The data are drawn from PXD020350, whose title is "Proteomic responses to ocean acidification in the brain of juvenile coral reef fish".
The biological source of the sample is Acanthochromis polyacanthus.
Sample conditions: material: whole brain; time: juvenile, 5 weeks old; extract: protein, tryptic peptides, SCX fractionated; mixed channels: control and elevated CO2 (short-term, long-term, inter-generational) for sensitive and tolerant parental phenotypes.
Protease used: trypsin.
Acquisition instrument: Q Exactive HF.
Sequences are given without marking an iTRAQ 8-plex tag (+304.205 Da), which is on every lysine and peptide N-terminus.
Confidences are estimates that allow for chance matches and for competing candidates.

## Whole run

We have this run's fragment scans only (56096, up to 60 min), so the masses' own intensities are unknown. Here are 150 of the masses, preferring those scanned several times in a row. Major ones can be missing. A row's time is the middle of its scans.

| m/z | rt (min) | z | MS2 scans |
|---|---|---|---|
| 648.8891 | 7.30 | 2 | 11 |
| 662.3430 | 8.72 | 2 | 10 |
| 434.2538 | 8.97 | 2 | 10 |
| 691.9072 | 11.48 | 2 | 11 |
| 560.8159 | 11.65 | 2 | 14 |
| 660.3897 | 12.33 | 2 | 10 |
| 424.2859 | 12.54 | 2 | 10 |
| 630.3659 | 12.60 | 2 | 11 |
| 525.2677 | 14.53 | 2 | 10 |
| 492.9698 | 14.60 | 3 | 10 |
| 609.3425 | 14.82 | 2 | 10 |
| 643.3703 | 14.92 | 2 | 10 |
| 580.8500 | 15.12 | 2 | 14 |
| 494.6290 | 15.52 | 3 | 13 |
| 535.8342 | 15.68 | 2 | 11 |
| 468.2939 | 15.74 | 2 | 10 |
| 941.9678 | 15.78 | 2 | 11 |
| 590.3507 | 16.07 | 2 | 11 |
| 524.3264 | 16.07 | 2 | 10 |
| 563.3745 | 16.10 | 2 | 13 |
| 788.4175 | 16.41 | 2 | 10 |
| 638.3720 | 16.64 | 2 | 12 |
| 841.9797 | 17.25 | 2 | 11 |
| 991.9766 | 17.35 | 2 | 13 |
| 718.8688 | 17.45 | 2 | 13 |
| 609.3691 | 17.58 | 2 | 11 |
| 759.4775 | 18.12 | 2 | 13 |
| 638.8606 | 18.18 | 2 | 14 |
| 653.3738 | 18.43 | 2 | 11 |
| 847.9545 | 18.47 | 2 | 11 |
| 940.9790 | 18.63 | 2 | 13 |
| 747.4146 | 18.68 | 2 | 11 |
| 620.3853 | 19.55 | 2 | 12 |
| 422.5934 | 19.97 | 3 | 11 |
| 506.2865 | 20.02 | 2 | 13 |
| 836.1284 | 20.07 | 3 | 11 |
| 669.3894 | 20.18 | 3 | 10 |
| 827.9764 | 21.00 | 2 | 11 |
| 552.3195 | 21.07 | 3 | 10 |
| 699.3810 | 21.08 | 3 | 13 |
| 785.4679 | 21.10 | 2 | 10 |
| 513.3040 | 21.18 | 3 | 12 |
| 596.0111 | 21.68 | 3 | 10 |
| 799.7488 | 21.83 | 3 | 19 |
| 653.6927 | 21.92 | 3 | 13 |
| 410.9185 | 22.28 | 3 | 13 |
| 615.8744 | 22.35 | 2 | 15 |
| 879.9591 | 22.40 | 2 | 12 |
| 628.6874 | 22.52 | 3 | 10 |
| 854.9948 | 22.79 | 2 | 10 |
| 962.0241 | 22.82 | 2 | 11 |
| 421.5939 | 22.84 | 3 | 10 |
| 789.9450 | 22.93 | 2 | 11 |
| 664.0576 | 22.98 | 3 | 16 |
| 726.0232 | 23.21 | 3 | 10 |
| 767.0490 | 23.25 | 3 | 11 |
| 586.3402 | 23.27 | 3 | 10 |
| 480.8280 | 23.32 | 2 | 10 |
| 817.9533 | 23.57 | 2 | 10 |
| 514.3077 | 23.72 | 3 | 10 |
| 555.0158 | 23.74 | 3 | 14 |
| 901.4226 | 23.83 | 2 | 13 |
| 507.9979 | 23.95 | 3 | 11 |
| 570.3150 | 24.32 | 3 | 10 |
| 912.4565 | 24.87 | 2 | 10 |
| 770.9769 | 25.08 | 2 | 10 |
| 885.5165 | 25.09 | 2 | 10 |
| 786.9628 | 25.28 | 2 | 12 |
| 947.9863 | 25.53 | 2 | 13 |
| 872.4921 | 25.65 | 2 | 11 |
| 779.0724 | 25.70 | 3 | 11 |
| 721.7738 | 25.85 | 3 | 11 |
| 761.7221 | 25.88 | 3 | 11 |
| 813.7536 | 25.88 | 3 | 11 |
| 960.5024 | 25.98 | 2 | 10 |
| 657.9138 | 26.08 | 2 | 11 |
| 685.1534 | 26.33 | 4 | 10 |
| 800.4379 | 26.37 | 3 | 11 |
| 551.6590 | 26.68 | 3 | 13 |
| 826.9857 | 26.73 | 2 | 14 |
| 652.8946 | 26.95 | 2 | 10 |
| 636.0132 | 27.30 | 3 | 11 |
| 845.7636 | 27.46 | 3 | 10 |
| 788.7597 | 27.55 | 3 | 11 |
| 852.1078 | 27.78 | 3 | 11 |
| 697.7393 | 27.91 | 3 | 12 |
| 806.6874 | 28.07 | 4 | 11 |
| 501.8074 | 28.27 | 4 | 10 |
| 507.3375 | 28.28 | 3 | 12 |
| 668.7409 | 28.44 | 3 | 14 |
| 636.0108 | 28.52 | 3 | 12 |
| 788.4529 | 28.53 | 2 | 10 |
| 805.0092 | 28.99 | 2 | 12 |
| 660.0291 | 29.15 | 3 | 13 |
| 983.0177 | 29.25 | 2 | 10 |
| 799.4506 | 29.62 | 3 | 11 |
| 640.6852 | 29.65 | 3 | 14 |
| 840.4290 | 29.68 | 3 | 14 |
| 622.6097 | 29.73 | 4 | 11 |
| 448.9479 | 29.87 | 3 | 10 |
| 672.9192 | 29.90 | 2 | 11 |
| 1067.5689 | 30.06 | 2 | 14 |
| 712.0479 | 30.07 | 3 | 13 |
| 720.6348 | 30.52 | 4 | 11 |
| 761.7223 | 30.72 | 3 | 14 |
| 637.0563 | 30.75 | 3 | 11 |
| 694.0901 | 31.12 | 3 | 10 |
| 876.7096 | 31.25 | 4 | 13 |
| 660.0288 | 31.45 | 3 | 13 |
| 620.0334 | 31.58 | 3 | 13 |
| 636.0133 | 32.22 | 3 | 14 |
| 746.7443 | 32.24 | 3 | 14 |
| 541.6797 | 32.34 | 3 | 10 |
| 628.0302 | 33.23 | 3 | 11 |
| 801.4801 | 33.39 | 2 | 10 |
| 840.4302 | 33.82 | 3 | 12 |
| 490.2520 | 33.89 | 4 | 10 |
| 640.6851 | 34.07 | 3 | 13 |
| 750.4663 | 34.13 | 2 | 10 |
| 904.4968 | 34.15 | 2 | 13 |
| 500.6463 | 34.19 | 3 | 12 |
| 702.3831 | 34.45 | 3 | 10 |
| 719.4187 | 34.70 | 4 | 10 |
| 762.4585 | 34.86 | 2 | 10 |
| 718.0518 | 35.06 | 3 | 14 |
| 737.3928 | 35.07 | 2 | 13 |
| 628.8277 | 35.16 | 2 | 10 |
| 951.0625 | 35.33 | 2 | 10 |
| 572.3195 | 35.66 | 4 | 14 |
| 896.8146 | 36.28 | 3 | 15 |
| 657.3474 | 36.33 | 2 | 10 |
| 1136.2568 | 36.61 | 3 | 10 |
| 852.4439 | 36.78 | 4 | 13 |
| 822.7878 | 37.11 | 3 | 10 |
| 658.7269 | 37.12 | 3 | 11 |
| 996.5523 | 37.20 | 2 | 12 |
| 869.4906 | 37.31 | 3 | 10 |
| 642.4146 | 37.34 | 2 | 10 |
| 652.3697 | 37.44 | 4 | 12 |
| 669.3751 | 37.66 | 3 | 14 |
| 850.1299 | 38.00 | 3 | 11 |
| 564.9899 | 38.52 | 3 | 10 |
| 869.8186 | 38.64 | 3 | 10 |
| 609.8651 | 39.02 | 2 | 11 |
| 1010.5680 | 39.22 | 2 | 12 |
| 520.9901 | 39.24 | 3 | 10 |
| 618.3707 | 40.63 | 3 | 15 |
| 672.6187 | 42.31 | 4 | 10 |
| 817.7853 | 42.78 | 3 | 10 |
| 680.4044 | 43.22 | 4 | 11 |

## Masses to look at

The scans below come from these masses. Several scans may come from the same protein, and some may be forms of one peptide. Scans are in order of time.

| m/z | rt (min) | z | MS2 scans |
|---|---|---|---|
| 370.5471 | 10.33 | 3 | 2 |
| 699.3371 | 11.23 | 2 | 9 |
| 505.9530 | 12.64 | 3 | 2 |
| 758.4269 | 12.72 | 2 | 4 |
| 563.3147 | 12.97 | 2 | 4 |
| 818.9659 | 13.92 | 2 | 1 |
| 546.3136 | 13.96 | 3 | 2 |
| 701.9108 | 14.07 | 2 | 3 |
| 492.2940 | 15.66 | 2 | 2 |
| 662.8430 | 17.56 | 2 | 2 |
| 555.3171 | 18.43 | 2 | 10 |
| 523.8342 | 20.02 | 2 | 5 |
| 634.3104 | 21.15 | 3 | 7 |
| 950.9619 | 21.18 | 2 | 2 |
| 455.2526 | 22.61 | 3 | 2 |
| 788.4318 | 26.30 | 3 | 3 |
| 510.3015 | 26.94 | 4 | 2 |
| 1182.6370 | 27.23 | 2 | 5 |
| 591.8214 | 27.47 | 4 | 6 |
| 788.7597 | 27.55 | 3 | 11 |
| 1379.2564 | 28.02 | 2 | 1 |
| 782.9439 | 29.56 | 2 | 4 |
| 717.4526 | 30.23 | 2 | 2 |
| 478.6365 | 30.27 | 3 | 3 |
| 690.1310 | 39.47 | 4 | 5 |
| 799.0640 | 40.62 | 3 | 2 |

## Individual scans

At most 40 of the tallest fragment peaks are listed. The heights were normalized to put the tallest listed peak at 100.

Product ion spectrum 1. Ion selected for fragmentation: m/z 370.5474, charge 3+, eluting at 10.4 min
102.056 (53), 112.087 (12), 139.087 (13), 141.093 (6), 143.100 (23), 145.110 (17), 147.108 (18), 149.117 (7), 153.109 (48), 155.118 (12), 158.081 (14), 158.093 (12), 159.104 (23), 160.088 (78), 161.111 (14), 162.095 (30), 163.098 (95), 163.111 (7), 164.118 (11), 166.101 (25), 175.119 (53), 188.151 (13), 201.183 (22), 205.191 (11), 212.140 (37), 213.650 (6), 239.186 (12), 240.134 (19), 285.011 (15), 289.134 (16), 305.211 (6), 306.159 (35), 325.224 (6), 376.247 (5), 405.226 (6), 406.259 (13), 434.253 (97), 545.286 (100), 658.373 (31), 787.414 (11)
Annotation: y(1) +R 175.119, y(2) +M 306.159, y(3) +V 405.226, b(1) +E 434.253, y(1)-NH3 158.093, y(2)-NH3 289.134, y(5)-H2O 545.286, y(6)-H2O 658.373, a(1) 406.259, immonium E 102.056, immonium R-NH3 112.087, cleaved tag 305.211
Rank 1: ELGTVMR
How sure: probable, 95%
Other contenders: none in contention
Source protein: Calmodulin 1 (A0A3Q1G802)

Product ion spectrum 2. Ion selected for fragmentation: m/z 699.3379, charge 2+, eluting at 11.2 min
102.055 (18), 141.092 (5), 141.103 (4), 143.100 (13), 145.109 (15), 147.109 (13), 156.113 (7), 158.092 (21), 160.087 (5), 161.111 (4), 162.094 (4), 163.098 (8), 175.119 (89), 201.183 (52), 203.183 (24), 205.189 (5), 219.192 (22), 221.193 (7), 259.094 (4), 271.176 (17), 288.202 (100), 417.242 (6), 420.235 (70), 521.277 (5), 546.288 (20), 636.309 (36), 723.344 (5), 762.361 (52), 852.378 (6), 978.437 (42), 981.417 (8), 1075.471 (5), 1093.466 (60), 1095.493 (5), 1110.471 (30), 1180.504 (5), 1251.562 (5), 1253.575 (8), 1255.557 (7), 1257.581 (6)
Annotation: y(1) +R 175.119, y(2) +I 288.202, y(3) +E 417.242, y(4) +E 546.288, y(6) +SE 762.361, y(8) +TD 978.437, b(1) +D 420.235, b(2) +T 521.277, b(3) +D 636.309, b(4) +S 723.344, b(5) +E 852.378, b(6) +E 981.417, b(7) +E 1110.471, y(1)-NH3 158.092, y(2)-NH3 271.176, immonium E 102.055
Rank 1: DTDSEEEIR
How sure: confident, 99%
Other contenders: none in contention
Source protein: Calmodulin 1 (A0A3Q1G802)

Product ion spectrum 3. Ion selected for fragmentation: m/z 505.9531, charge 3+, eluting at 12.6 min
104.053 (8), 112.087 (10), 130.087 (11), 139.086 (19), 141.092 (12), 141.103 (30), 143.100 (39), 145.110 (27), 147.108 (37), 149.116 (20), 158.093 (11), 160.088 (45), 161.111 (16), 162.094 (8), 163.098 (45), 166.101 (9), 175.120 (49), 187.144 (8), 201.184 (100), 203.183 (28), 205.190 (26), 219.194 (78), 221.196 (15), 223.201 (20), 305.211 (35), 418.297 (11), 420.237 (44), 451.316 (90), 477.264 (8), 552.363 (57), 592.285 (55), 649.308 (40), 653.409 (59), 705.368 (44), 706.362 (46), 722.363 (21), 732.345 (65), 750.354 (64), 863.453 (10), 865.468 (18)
Annotation: y(1) +K 451.316, y(2) +T 552.363, y(3) +T 653.409, b(1) +D 420.237, b(2) +G 477.264, b(3) +D 592.285, b(4) +G 649.308, b(5) +T 750.354, b(5)-H2O 732.345, a(5) 722.363, cleaved tag 305.211
Rank 1: DGDGTITTK
How sure: confident, 99%
Other contenders: none in contention
Source protein: Calmodulin 1 (A0A3Q1G802)

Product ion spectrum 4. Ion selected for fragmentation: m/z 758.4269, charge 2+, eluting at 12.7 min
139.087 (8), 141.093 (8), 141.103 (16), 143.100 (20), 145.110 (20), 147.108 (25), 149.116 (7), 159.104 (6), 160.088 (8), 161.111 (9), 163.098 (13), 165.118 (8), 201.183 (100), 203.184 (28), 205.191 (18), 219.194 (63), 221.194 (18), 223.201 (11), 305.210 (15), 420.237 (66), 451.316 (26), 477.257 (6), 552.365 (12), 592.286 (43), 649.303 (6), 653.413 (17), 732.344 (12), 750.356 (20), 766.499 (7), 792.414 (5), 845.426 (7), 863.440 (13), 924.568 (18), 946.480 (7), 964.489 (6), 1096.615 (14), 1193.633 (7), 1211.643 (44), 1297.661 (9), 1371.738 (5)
The same neutral mass as scan 3, in a different charge state and at about the same time. Recurring here: that scan's b(1), b(2), b(3), b(4), b(5), y(1), y(2) and y(3).
Annotation: y(1) +K 451.316, y(2) +T 552.365, y(3) +T 653.413, y(4) +I 766.499, y(6) +GT 924.568, y(8) +GD 1096.615, b(1) +D 420.237, b(2) +G 477.257, b(3) +D 592.286, b(4) +G 649.303, b(5) +T 750.356, b(6) +I 863.440, b(7) +T 964.489, b(5)-H2O 732.344, b(6)-H2O 845.426, b(7)-H2O 946.480, cleaved tag 305.210
Rank 1: DGDGTITTK
How sure: confident, 99%
Other contenders: none in contention
Source protein: Calmodulin 1 (A0A3Q1G802)

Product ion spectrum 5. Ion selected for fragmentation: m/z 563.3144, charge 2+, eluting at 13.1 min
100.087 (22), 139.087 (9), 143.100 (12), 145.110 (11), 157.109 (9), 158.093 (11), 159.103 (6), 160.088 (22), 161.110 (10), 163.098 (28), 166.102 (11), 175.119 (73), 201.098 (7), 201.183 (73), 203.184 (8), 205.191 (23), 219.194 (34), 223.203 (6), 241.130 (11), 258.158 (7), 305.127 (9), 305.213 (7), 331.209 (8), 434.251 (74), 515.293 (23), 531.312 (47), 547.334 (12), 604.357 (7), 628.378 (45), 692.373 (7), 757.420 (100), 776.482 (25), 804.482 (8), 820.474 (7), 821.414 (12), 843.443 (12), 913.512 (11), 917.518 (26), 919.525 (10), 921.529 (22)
Annotation: y(1) +R 175.119, y(6) 692.373, b(1) +E 434.251, b(2) +L 547.334, b(3) +G 604.357, b(5) +TV 804.482, y(1)-H2O 157.109, y(1)-NH3 158.093, y(2)-NH3 305.127, y(5)-CH4SO 515.293, y(6)-CH4SO 628.378, a(5) 776.482, precursor-CH4SO²⁺ 531.312, cleaved tag 305.213
Rank 1: ELGTVM(+15.99)R
How sure: confident, 98%
Other contenders: none in contention
Source protein: Calmodulin 1 (A0A3Q1G802)

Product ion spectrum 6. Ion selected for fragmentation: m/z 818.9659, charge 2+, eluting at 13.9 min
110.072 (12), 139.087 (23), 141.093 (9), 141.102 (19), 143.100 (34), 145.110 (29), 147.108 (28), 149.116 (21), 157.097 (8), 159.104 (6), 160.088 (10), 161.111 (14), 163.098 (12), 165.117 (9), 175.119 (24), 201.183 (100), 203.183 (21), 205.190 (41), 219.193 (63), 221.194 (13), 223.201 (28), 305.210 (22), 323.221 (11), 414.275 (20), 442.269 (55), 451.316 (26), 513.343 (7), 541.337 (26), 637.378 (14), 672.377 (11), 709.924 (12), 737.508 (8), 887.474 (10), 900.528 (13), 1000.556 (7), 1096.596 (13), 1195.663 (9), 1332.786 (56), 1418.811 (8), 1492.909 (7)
Annotation: y(1) +K 451.316, y(3) +GE 637.378, y(7) 1096.596, y(8) +V 1195.663, b(1) +H 442.269, b(2) +V 541.337, b(3) +M 672.377, b(5) +TN 887.474, b(6) +L 1000.556, a(1) 414.275, a(2) 513.343, immonium H 110.072, cleaved tag 305.210
Rank 1: HVMTNLGEK
How sure: confident, 99%
Other contenders: none in contention
Source protein: Calmodulin 1 (A0A3Q1G802)

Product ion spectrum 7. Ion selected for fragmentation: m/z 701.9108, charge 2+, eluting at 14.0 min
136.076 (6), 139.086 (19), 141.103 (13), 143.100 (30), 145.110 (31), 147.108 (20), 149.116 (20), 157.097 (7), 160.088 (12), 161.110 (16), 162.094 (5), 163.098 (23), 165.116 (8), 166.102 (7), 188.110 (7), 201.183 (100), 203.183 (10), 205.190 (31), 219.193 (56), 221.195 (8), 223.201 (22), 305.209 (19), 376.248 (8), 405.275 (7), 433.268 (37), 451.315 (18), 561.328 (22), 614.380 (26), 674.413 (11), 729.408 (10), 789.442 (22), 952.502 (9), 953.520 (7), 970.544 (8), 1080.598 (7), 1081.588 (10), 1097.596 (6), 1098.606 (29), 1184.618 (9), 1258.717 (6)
Annotation: y(1) +K 451.315, y(2) +Y 614.380, y(3) +D 729.408, y(6) +AGI 970.544, b(1) +Q 433.268, b(3) +AG 561.328, b(4) +I 674.413, b(5) +D 789.442, b(6) +Y 952.502, y(6)-NH3 953.520, a(1) 405.275, immonium Y 136.076, cleaved tag 305.209
Rank 1: QAGIDYK
How sure: confident, 99%
Other contenders: none in contention
Source protein: Scaffold protein ILK (A0A3Q1FY14)

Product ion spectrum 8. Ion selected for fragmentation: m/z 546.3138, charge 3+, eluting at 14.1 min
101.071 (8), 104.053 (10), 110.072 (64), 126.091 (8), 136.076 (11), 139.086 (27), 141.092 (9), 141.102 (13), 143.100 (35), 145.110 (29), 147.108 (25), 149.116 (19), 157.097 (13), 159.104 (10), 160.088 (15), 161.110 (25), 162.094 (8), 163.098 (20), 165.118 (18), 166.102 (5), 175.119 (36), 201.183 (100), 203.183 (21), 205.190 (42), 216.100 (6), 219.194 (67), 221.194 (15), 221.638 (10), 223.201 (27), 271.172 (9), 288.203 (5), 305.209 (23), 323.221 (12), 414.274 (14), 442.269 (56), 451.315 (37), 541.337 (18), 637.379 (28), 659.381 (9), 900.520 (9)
The same neutral mass as scan 6, at another charge and at about the same time. Shared peaks include scan 6's b(1), b(2), y(1) and y(3).
Annotation: y(1) +K 451.315, y(3) +GE 637.379, b(1) +H 442.269, b(1)²⁺ 221.638, b(2) +V 541.337, b(2)²⁺ 271.172, a(1) 414.274, immonium M 104.053, immonium H 110.072, cleaved tag 305.209
Rank 1: HVMTNLGEK
How sure: confident, 98%
Other contenders: none in contention
Source protein: Calmodulin 1 (A0A3Q1G802)

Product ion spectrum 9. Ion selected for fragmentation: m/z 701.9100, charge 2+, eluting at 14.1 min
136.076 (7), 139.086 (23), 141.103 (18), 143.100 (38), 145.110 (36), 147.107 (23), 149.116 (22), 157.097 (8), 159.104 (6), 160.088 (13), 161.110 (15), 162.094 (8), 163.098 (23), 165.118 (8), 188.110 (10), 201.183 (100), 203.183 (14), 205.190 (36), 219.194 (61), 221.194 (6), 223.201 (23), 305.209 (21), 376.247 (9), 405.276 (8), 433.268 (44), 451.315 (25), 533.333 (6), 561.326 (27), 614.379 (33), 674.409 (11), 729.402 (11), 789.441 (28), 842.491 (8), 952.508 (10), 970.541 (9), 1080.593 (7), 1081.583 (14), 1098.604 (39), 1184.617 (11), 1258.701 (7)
Same precursor as scan 7 and at about the same time. Shared peaks include that scan's b(3), b(4), b(5), b(6), y(1), y(2), y(3) and y(6).
Annotation: y(1) +K 451.315, y(2) +Y 614.379, y(3) +D 729.402, y(4) +I 842.491, y(6) +AG 970.541, b(1) +Q 433.268, b(3) +AG 561.326, b(4) +I 674.409, b(5) +D 789.441, b(6) +Y 952.508, a(1) 405.276, a(3) 533.333, immonium Y 136.076, cleaved tag 305.209
Rank 1: QAGIDYK
How sure: confident, 99%
Other contenders: none in contention
Source protein: Scaffold protein ILK (A0A3Q1FY14)

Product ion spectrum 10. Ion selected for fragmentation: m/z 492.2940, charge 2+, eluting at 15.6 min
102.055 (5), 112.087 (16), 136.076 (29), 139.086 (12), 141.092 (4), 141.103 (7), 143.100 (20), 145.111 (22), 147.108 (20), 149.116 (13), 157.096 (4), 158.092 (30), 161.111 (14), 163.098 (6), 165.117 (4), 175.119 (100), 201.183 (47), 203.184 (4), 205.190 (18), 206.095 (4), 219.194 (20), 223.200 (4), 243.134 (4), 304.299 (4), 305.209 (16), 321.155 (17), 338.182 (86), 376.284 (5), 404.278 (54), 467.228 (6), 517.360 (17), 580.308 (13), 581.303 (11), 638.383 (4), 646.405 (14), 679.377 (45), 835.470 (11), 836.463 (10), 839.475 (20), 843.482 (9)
Annotation: no ion series assigned
Rank 1: unassigned

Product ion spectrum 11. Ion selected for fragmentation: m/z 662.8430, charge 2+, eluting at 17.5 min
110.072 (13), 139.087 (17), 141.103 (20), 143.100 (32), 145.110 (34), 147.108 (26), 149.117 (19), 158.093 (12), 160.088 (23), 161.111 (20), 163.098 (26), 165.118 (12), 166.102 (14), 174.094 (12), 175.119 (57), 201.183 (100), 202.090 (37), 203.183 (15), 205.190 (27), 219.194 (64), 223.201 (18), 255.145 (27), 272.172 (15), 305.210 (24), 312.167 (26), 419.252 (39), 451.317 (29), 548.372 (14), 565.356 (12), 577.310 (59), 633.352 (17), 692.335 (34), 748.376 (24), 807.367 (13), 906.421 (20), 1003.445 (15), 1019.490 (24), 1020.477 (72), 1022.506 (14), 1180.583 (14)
Annotation: y(1) +R 175.119, y(2) +P 272.172, y(5) +FTG 577.310, y(6) +D 692.335, y(7) +D 807.367, y(8) +V 906.421, b(1) +N 419.252, b(3) +VD 633.352, b(4) +D 748.376, y(1)-NH3 158.093, y(2)-NH3 255.145, y(3)-NH3 312.167, cleaved tag 305.210
Rank 1: NVDDFTGPR
How sure: confident, 99%
Other contenders: none in contention
Source protein: Signal peptidase complex subunit 3 (A0A3Q1F872)

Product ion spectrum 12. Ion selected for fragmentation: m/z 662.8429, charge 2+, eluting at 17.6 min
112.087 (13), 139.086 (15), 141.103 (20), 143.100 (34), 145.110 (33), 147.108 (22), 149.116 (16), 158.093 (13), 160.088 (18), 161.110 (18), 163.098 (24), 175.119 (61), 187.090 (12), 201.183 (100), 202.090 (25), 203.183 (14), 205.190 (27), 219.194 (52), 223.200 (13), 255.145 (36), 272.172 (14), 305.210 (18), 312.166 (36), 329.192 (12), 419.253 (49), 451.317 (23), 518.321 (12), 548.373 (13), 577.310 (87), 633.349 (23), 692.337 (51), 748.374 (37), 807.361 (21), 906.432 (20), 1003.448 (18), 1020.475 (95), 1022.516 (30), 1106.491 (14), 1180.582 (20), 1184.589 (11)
The same precursor as scan 11 and at about the same time. Shared peaks include that scan's b(3), b(4), y(1), y(2), y(5), y(6), y(7) and y(8).
Annotation: y(1) +R 175.119, y(2) +P 272.172, y(3) +G 329.192, y(5) +FT 577.310, y(6) +D 692.337, y(7) +D 807.361, y(8) +V 906.432, b(1) +N 419.253, b(2) +V 518.321, b(3) +D 633.349, b(4) +D 748.374, y(1)-NH3 158.093, y(2)-NH3 255.145, y(3)-NH3 312.166, immonium R-NH3 112.087, cleaved tag 305.210
Rank 1: NVDDFTGPR
How sure: confident, 99%
Other contenders: none in contention
Source protein: Signal peptidase complex subunit 3 (A0A3Q1F872)

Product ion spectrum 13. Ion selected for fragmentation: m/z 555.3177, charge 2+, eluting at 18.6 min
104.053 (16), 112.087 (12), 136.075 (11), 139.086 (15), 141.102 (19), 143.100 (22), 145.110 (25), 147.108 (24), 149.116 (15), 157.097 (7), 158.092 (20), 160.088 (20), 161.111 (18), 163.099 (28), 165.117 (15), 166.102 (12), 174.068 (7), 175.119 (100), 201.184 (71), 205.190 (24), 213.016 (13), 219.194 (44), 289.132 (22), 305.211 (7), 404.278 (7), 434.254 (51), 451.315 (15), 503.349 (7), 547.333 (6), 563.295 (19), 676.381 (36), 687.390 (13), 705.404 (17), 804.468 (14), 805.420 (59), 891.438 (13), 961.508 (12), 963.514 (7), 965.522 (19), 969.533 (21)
Relative to scan 5, this peptide measures about 15.99 Da lighter. Recurring here: scan 5's b(1), b(2), b(5) and y(1). Shifted by that mass: that scan's y(6) to 676.381.
Annotation: y(1) +R 175.119, y(5) 563.295, y(6) +L 676.381, b(1) +E 434.254, b(2) +L 547.333, b(4) +GT 705.404, b(5) +V 804.468, y(1)-NH3 158.092, y(2)-NH3 289.132, b(4)-H2O 687.390, immonium M 104.053, immonium R-NH3 112.087, cleaved tag 305.211
Rank 1: ELGTVMR
How sure: confident, 99%
Other contenders: none in contention
Source protein: Calmodulin 1 (A0A3Q1G802)

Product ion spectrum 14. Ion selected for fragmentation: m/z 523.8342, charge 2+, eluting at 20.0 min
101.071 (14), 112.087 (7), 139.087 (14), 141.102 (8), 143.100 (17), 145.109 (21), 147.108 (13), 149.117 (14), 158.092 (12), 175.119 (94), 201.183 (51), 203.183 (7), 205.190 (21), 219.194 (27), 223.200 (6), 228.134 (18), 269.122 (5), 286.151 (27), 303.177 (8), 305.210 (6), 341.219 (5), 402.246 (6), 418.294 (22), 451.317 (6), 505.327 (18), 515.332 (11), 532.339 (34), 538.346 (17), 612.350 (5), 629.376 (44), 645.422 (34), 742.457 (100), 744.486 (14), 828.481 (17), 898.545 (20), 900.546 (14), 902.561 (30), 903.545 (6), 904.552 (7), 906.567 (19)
Annotation: y(1) +R 175.119, y(2) +Q 303.177, y(3) +V 402.246, y(6) +IGG 629.376, b(1) +I 418.294, b(4) +IGG 645.422, b(5) +V 744.486, y(1)-NH3 158.092, y(2)-NH3 286.151, y(6)-NH3 612.350, internal IGG 228.134, immonium Q 101.071, immonium R-NH3 112.087, cleaved tag 305.210
Rank 1: IIGGVQR
How sure: unlikely, 35%
Other contenders: anything else (likely, 65%)
Source protein: NADPH oxidase organizer 1b (A0A3Q1GQX4), if the peptide is right

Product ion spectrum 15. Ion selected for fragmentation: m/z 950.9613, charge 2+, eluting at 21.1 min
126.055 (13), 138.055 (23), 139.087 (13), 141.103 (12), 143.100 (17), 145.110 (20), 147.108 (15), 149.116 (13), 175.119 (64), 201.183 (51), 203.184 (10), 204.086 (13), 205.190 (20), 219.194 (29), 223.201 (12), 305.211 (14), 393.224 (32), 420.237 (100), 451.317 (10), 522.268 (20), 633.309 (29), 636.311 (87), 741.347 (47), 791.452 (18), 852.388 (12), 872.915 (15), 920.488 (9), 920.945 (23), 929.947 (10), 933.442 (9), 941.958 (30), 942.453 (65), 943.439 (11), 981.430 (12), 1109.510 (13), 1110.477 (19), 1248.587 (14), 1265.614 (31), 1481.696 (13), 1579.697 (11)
Relative to scan 2, the neutral mass is about 503.25 Da heavier. The peaks in common include that scan's b(1), b(3), b(5), b(6), b(7) and y(1). Moved by the same mass: scan 2's y(2) to 791.452 (y(6) here), y(3) to 920.488 (y(7) here), y(6) to 1265.614 (y(10) here), y(8) to 1481.696 (y(12) here).
Annotation: y(1) +R 175.119, y(3) +AF 393.224, y(4) +E 522.268, y(6) +IR 791.452, y(7) +E 920.488, y(10) +SEE 1265.614, y(10)²⁺ 633.309, y(12) +TD 1481.696, y(12)²⁺ 741.347, b(1) +D 420.237, b(3) +TD 636.311, b(5) +SE 852.388, b(6) +E 981.430, b(7) +E 1110.477, y(10)-NH3 1248.587, precursor-H2O²⁺ 941.958, precursor-NH3²⁺ 942.453, cleaved tag 305.211
Rank 1: DTDSEEEIREAFR
How sure: confident, 99%
Other contenders: none in contention
Source protein: Calmodulin 1 (A0A3Q1G802)

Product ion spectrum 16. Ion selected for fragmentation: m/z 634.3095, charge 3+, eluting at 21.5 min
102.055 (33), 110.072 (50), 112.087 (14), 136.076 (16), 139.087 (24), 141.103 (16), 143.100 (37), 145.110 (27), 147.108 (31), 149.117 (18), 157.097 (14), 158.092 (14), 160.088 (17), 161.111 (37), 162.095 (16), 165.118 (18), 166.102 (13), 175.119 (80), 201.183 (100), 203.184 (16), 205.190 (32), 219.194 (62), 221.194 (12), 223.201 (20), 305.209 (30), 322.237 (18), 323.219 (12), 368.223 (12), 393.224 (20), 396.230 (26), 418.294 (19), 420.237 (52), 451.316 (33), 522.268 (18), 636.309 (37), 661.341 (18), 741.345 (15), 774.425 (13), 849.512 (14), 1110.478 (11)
Same neutral mass as scan 15, at another charge and at about the same time. Recurring here: scan 15's b(1), b(3), b(7), y(1), y(3), y(4) and y(12)²⁺.
Annotation: y(1) +R 175.119, y(3) +AF 393.224, y(4) +E 522.268, y(6)²⁺ +IR 396.230, y(12)²⁺ 741.345, b(1) +D 420.237, b(3) +TD 636.309, b(7) 1110.478, y(1)-NH3 158.092, y(5)-NH3 661.341, y(6)-NH3 774.425, immonium E 102.055, immonium R-NH3 112.087
Rank 1: DTDSEEEIREAFR
How sure: confident, 99%
Other contenders: none in contention
Source protein: Calmodulin 1 (A0A3Q1G802)

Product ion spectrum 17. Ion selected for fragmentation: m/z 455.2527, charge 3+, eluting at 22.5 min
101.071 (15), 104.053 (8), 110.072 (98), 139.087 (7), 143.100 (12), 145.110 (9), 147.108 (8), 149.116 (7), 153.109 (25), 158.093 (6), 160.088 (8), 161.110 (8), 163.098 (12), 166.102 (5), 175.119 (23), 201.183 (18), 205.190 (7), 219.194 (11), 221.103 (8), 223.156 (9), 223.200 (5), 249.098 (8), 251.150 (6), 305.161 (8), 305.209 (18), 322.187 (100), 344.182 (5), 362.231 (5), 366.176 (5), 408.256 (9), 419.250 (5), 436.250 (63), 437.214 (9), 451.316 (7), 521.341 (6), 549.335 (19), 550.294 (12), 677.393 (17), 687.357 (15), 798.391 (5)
Annotation: y(1) +R 175.119, y(2) +F 322.187, y(3) +D 437.214, y(4) +I 550.294, y(5) +H 687.357, y(5)²⁺ 344.182, b(1) +M 436.250, b(2) +L 549.335, b(3) +Q 677.393, y(1)-NH3 158.093, y(2)-NH3 305.161, y(6)-NH3 798.391, a(1) 408.256, a(2) 521.341, internal HI-CO 223.156, internal HI 251.150, internal HID 366.176, immonium Q 101.071, immonium M 104.053, immonium H 110.072, cleaved tag 305.209
Rank 1: MLQHIDFR
How sure: confident, 99%
Other contenders: none in contention
Source protein: Small nuclear ribonucleoprotein polypeptides B and B1 (A0A3Q1FL29)

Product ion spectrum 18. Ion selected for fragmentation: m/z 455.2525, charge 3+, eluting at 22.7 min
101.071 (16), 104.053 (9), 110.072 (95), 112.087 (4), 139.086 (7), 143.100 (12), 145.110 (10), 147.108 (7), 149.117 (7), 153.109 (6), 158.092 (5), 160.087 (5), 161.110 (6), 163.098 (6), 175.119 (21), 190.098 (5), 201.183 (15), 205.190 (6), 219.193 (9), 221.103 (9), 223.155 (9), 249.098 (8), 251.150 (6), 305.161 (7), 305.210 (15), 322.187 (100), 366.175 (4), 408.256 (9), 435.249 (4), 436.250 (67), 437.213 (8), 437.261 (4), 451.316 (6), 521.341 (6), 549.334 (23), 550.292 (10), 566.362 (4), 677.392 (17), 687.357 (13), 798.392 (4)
The same precursor as scan 17 and at about the same time. The peaks in common include that scan's b(1), b(2), b(3), y(1), y(2), y(3), y(4) and y(5).
Annotation: y(1) +R 175.119, y(2) +F 322.187, y(3) +D 437.213, y(4) +I 550.292, y(5) +H 687.357, b(1) +M 436.250, b(2) +L 549.334, b(3) +Q 677.392, y(1)-NH3 158.092, y(2)-NH3 305.161, y(6)-NH3 798.392, a(1) 408.256, a(2) 521.341, internal HI-CO 223.155, internal HI 251.150, internal HID 366.175, immonium Q 101.071, immonium M 104.053, immonium H 110.072, immonium R-NH3 112.087, cleaved tag 305.210
Rank 1: MLQHIDFR
How sure: confident, 99%
Other contenders: none in contention
Source protein: Small nuclear ribonucleoprotein polypeptides B and B1 (A0A3Q1FL29)

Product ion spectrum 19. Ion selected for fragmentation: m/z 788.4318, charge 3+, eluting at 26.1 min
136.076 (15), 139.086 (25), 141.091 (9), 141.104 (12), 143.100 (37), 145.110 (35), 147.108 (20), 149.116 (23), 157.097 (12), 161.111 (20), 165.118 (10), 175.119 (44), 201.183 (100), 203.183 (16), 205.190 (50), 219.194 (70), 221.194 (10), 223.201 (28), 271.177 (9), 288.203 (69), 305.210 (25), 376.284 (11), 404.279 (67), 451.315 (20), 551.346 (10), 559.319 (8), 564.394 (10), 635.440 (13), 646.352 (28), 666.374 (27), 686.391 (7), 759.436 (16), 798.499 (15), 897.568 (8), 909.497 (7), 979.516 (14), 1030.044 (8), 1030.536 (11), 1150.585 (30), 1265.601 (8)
Annotation: y(1) +R 175.119, y(2) +L 288.203, y(5) +AAE 559.319, y(6) +S 646.352, y(7) +I 759.436, y(9) +GY 979.516, y(11) +GN 1150.585, y(12) +D 1265.601, b(1) +V 404.279, b(2) +F 551.346, b(3) +D 666.374, y(2)-NH3 271.177, b(14)-NH3²⁺ 1030.044, a(1) 376.284, immonium Y 136.076, cleaved tag 305.210
Rank 1: VFDKDGNGYISAAELR
How sure: confident, 99%
Other contenders: none in contention
Source protein: Calmodulin 1 (A0A3Q1G802)

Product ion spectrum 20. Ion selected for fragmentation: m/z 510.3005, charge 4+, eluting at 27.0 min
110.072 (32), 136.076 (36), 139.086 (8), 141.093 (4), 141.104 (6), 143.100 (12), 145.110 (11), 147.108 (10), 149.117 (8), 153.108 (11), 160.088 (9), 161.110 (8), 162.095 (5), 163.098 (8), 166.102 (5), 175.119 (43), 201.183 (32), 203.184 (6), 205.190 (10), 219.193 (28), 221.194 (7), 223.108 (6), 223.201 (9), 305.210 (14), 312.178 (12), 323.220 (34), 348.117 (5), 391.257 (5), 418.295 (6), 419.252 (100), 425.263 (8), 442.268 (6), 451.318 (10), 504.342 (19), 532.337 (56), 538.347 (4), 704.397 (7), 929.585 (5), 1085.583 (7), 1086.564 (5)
Annotation: no ion series assigned
Rank 1: not identified

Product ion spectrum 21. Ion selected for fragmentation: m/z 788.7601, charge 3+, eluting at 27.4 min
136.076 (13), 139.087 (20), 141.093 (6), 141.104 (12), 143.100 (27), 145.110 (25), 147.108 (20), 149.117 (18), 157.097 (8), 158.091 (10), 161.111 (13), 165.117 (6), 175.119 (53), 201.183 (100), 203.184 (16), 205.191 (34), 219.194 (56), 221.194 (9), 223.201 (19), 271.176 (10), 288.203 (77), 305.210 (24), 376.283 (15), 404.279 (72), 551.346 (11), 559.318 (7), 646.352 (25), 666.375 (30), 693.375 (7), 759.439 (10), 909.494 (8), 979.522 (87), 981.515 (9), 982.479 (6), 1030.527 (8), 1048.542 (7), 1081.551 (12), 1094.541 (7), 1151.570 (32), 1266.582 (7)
Compared with scan 19, the neutral mass is about 0.98 Da heavier. The peaks in common include scan 19's b(2), b(3), y(1), y(2), y(5), y(6), y(7) and y(9). Moved by the same mass: scan 19's y(11) to 1151.570, y(12) to 1266.582.
Annotation: y(1) +R 175.119, y(2) +L 288.203, y(5) +AAE 559.318, y(6) +S 646.352, y(7) +I 759.439, y(9) +GY 979.522, y(10) +N(+0.98) 1094.541, y(11) +G 1151.570, y(12) +D 1266.582, b(1) +V 404.279, b(2) +F 551.346, b(3) +D 666.375, b(7)²⁺ 693.375, y(1)-NH3 158.091, y(2)-NH3 271.176, b(14)-NH3²⁺ 1030.527, a(1) 376.283, immonium Y 136.076, cleaved tag 305.210
Rank 1: VFDKDGN(+0.98)GYISAAELR
How sure: confident, 99%
Other contenders: none in contention
Source protein: Calmodulin 1 (A0A3Q1G802)

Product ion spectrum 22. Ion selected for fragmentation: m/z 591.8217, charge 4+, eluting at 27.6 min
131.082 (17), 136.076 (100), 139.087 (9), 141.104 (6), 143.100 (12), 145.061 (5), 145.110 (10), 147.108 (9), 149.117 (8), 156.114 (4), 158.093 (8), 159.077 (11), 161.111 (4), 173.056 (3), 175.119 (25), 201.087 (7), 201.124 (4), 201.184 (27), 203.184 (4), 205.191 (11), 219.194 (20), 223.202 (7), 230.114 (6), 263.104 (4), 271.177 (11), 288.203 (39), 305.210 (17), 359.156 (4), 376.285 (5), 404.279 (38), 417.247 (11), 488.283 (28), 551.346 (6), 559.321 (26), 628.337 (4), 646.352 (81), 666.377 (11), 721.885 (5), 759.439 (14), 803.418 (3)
Same neutral mass as scan 21, at another charge and at about the same time. Shared peaks include that scan's b(1), b(2), b(3), y(1), y(2), y(5), y(6) and y(7).
Annotation: y(1) +R 175.119, y(2) +L 288.203, y(3) +E 417.247, y(4) +A 488.283, y(5) +A 559.321, y(6) +S 646.352, y(7) +I 759.439, b(1) +V 404.279, b(2) +F 551.346, b(3) +D 666.377, b(8)²⁺ 721.885, b(9)²⁺ +Y 803.418, y(1)-NH3 158.093, y(2)-NH3 271.177, y(6)-H2O 628.337, a(1) 376.285, internal SA-CO 131.082, internal DG-CO 145.061, internal SA 159.077, internal DG 173.056, internal AE 201.087, internal IS 201.124, internal SAA 230.114, internal FD 263.104, internal SAAE 359.156, immonium Y 136.076, cleaved tag 305.210
Rank 1: VFDKDGN(+0.98)GYISAAELR
How sure: probable, 90%
Other contenders: none in contention
Source protein: Calmodulin 1 (A0A3Q1G802)

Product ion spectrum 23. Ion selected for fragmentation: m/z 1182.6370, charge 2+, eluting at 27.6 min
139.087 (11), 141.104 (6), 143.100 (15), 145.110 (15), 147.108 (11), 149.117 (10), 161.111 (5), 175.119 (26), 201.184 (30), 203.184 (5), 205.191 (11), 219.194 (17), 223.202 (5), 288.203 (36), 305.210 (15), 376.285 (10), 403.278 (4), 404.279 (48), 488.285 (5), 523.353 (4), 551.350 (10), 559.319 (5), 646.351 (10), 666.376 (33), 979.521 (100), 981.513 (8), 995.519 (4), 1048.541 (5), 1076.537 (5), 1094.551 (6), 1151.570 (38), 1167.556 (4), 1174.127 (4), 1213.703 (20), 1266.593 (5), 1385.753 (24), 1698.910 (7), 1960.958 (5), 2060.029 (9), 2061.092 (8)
The same neutral mass as scan 21, in a different charge state and at about the same time. Recurring here: that scan's y(1), y(2), y(5), y(6), y(9), y(10), y(11) and y(12).
Annotation: y(1) +R 175.119, y(2) +L 288.203, y(4) +AE 488.285, y(5) +A 559.319, y(6) +S 646.351, y(9) +GYI 979.521, y(10) +N(+0.98) 1094.551, y(11) +G 1151.570, y(12) +D 1266.593, y(13) +K 1698.910, b(1) +V 404.279, b(2) +F 551.350, b(3) +D 666.376, b(5) +KD 1213.703, b(7) +GN(+0.98) 1385.753, y(10)-H2O 1076.537, b(14)-NH3 2060.029, a(1) 376.285, a(2) 523.353, precursor-NH3²⁺ 1174.127, cleaved tag 305.210
Rank 1: VFDKDGN(+0.98)GYISAAELR
How sure: confident, 99%
Other contenders: none in contention
Source protein: Calmodulin 1 (A0A3Q1G802)

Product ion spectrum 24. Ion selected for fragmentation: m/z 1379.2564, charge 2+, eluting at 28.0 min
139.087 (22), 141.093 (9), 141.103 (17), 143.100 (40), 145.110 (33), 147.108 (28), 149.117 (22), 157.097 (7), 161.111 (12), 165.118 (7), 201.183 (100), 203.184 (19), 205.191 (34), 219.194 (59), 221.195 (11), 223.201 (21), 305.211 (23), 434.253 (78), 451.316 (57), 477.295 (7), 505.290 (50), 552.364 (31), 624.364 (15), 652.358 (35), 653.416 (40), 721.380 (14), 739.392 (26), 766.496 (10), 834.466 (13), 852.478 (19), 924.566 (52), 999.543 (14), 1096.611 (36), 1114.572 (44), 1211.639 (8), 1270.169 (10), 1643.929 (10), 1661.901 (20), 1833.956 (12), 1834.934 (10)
Compared with scan 4, the neutral mass is about 1241.66 Da heavier. Shared peaks include that scan's y(1), y(2), y(3), y(4), y(6) and y(8). Moved by the same mass: that scan's b(1) to 1661.901 (b(9) here), b(3) to 1833.956 (b(11) here).
Annotation: y(1) +K 451.316, y(2) +T 552.364, y(3) +T 653.416, y(4) +I 766.496, y(6) +GT 924.566, y(8) +GD 1096.611, y(9) +D 1211.639, y(10) +K 1643.929, b(1) +E 434.253, b(2) +A 505.290, b(3) +F 652.358, b(4) +S 739.392, b(5) +L 852.478, b(6) +F 999.543, b(7) +D 1114.572, b(9) +KD 1661.901, b(11) +GD 1833.956, b(4)-H2O 721.380, b(5)-H2O 834.466, a(2) 477.295, a(3) 624.364, cleaved tag 305.211
Rank 1: EAFSLFDKDGDGTITTK
How sure: confident, 99%
Other contenders: none in contention
Source protein: Calmodulin 1 (A0A3Q1G802)

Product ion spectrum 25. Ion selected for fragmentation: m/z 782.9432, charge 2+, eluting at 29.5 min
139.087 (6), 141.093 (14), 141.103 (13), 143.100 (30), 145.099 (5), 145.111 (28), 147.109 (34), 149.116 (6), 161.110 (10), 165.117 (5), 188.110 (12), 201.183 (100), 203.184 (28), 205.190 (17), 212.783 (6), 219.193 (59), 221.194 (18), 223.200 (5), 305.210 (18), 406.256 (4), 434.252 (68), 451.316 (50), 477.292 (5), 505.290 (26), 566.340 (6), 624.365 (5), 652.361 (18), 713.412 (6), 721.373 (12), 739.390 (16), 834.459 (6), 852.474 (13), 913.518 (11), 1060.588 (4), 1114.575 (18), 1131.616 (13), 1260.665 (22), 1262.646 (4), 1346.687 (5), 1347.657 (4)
Relative to scan 24, the neutral mass is about 1192.63 Da lighter. Shared peaks include scan 24's b(1), b(2), b(3), b(4), b(5), b(7) and y(1).
Annotation: y(1) +K 451.316, y(2) +D 566.340, y(3) +F 713.412, y(5) +SL 913.518, y(6) +F 1060.588, y(7) +A 1131.616, b(1) +E 434.252, b(2) +A 505.290, b(3) +F 652.361, b(4) +S 739.390, b(5) +L 852.474, b(7) +FD 1114.575, b(4)-H2O 721.373, b(5)-H2O 834.459, a(1) 406.256, a(2) 477.292, a(3) 624.365, cleaved tag 305.210
Rank 1: EAFSLFDK
How sure: confident, 99%
Other contenders: none in contention
Source protein: Calmodulin 1 (A0A3Q1G802)

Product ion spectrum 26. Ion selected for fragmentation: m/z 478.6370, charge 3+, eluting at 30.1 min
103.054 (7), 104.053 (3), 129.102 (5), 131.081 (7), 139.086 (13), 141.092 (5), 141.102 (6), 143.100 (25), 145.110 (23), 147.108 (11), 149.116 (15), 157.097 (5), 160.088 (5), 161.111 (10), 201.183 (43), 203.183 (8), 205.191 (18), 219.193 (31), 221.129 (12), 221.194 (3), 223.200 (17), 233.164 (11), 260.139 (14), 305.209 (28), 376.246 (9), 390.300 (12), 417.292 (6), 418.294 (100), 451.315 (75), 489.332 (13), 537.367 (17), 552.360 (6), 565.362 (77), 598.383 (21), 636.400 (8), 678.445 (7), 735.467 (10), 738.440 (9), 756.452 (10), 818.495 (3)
Annotation: y(1) +K 451.315, y(2) +F 598.383, y(4) +GT 756.452, b(1) +I 418.294, b(2) +F 565.362, b(3) +I 678.445, b(4) +G 735.467, y(4)-H2O 738.440, b(5)-H2O 818.495, a(1) 390.300, a(2) 537.367, cleaved tag 305.209
Rank 1: IFIGTFK
How sure: confident, 99%
Other contenders: none in contention
Source protein: Small nuclear ribonucleoprotein polypeptides B and B1 (A0A3Q1FL29)

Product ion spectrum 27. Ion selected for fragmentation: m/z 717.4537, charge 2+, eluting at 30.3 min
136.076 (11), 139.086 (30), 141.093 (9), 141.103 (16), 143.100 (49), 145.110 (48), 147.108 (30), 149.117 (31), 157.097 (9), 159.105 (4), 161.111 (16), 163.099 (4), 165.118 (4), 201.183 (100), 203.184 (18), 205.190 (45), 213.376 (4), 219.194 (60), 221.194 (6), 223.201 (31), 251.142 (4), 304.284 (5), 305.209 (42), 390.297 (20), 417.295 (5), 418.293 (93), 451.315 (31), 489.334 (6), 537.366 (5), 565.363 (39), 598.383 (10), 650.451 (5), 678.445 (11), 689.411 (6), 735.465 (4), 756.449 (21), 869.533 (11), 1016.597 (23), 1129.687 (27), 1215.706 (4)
Same neutral mass as scan 26, in a different charge state and at about the same time. Recurring here: scan 26's b(1), b(2), b(3), b(4), y(1), y(2) and y(4).
Annotation: y(1) +K 451.315, y(2) +F 598.383, y(4) +GT 756.449, y(5) +I 869.533, y(6) +F 1016.597, b(1) +I 418.293, b(2) +F 565.363, b(3) +I 678.445, b(4) +G 735.465, a(1) 390.297, a(2) 537.366, a(3) 650.451, cleaved tag 305.209
Rank 1: IFIGTFK
How sure: confident, 99%
Other contenders: none in contention
Source protein: Small nuclear ribonucleoprotein polypeptides B and B1 (A0A3Q1FL29)

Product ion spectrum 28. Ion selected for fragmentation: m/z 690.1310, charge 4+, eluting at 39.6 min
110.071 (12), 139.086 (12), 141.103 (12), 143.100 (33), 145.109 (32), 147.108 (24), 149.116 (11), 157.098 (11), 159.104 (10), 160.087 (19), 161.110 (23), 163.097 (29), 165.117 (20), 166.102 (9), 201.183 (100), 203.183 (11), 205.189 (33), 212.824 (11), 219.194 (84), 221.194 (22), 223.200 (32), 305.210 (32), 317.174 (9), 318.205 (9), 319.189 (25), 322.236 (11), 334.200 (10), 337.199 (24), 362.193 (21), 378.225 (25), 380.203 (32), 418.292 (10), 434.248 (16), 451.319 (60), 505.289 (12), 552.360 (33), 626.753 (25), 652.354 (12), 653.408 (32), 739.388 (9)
Same neutral mass as scan 24, at another charge, but 12 min later. The peaks in common include scan 24's b(1), b(2), b(3), b(4), y(1), y(2) and y(3).
Annotation: y(1) +K 451.319, y(2) +T 552.360, y(3) +T 653.408, b(1) +E 434.248, b(2) +A 505.289, b(3) +F 652.354, b(4) +S 739.388, y(3)-H2O²⁺ 318.205, cleaved tag 305.210
Rank 1: EAFSLFDKDGDGTITTK
How sure: probable, 90%
Other contenders: none in contention
Source protein: Calmodulin 1 (A0A3Q1G802)

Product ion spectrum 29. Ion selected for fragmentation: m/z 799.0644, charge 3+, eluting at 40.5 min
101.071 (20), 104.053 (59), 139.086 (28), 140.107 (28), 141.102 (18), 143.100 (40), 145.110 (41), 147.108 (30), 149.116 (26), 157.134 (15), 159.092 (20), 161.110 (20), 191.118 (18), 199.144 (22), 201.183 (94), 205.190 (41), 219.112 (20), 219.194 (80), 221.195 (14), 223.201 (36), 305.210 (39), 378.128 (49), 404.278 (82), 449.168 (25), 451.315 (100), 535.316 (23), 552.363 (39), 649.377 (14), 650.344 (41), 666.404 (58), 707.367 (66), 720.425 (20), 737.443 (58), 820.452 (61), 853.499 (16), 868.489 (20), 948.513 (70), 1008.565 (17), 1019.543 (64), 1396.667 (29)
Annotation: y(1) +K 451.315, y(2) +T 552.363, y(3) +N 666.404, y(4) +A 737.443, y(5) +M 868.489, b(1) +V 404.278, b(2) +M 535.316, b(3) +D 650.344, b(4) +G 707.367, b(5) +L 820.452, b(6) +Q 948.513, b(7) +A 1019.543, b(10) +FDD 1396.667, y(3)-NH3 649.377, y(4)-NH3 720.425, internal AF-CO 191.118, internal AF 219.112, internal FDD 378.128, immonium Q 101.071, immonium M 104.053, cleaved tag 305.210
Rank 1: VMDGLQAFDDMMANTK
How sure: confident, 99%
Other contenders: none in contention
Source protein: Prostaglandin E synthase 2 (A0A3Q1HX65)

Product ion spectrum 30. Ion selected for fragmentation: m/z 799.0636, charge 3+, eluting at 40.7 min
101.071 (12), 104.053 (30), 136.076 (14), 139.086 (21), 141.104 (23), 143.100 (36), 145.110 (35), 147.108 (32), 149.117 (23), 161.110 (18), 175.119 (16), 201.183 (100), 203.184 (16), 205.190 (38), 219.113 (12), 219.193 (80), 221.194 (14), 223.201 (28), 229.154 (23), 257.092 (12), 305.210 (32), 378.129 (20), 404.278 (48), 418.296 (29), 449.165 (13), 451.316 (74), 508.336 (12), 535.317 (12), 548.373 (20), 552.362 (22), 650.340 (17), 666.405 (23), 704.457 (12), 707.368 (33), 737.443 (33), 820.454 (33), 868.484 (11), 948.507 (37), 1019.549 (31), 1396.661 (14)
Same precursor as scan 29 and at about the same time. Shared peaks include scan 29's b(6), b(7), b(10), y(1), y(2), y(3), y(4) and y(5).
Annotation: y(1) +K 451.316, y(2) +T 552.362, y(3) +N 666.405, y(4) +A 737.443, y(5) +M 868.484, b(1) +V 404.278, b(2) +M 535.317, b(3) +D 650.340, b(4) +G 707.368, b(5) +L 820.454, b(6) +Q 948.507, b(7) +A 1019.549, b(10) +FDD 1396.661, internal FDD 378.129, internal AFDD 449.165, immonium Q 101.071, immonium M 104.053, cleaved tag 305.210
Rank 1: VMDGLQAFDDMMANTK
How sure: confident, 99%
Other contenders: none in contention
Source protein: Prostaglandin E synthase 2 (A0A3Q1HX65)

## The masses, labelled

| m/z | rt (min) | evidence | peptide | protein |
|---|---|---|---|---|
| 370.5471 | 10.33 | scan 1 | ELGTVMR | Calmodulin 1 (A0A3Q1G802) |
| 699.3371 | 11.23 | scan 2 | DTDSEEEIR | Calmodulin 1 (A0A3Q1G802) |
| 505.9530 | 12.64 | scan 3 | DGDGTITTK | Calmodulin 1 (A0A3Q1G802) |
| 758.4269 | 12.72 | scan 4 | DGDGTITTK | Calmodulin 1 (A0A3Q1G802) |
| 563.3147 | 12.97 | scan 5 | ELGTVM(+15.99)R | Calmodulin 1 (A0A3Q1G802) |
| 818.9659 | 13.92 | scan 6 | HVMTNLGEK | Calmodulin 1 (A0A3Q1G802) |
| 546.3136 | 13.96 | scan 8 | HVMTNLGEK | Calmodulin 1 (A0A3Q1G802) |
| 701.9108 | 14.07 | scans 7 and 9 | QAGIDYK | Scaffold protein ILK (A0A3Q1FY14) |
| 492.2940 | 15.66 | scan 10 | unassigned | - |
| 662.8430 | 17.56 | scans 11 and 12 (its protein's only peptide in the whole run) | NVDDFTGPR | Signal peptidase complex subunit 3 (A0A3Q1F872) (rests on one peptide) |
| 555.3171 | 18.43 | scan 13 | ELGTVMR | Calmodulin 1 (A0A3Q1G802) |
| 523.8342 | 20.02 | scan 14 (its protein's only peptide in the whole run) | IIGGVQR (only a guess) | NADPH oxidase organizer 1b (A0A3Q1GQX4), if the peptide is right (rests on one peptide) |
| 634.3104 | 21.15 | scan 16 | DTDSEEEIREAFR | Calmodulin 1 (A0A3Q1G802) |
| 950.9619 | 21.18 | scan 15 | DTDSEEEIREAFR | Calmodulin 1 (A0A3Q1G802) |
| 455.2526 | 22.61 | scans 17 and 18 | MLQHIDFR | Small nuclear ribonucleoprotein polypeptides B and B1 (A0A3Q1FL29) |
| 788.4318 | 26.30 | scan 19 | VFDKDGNGYISAAELR | Calmodulin 1 (A0A3Q1G802) |
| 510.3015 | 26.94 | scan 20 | unassigned | - |
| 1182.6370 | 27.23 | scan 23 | VFDKDGN(+0.98)GYISAAELR | Calmodulin 1 (A0A3Q1G802) |
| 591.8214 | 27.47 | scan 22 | VFDKDGN(+0.98)GYISAAELR | Calmodulin 1 (A0A3Q1G802) |
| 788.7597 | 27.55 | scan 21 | VFDKDGN(+0.98)GYISAAELR | Calmodulin 1 (A0A3Q1G802) |
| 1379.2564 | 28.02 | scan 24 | EAFSLFDKDGDGTITTK | Calmodulin 1 (A0A3Q1G802) |
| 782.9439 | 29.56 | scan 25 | EAFSLFDK | Calmodulin 1 (A0A3Q1G802) |
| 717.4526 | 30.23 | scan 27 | IFIGTFK | Small nuclear ribonucleoprotein polypeptides B and B1 (A0A3Q1FL29) |
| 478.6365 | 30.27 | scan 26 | IFIGTFK | Small nuclear ribonucleoprotein polypeptides B and B1 (A0A3Q1FL29) |
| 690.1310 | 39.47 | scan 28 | EAFSLFDKDGDGTITTK | Calmodulin 1 (A0A3Q1G802) |
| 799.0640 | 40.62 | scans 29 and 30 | VMDGLQAFDDMMANTK | Prostaglandin E synthase 2 (A0A3Q1HX65) |

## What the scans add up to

- Scans 1, 2, 3, 4, 5, 6, 8, 13, 15, 16, 19, 21, 22, 23, 24, 25 and 28: 8 peptides of Calmodulin 1 (A0A3Q1G802). These scans cover residues 15-38 and 79-116 of its 149 residues.
- Scans 17, 18, 26 and 27: 2 peptides of Small nuclear ribonucleoprotein polypeptides B and B1 (A0A3Q1FL29). These scans cover residues 196-203 and 213-219 of its 427 residues.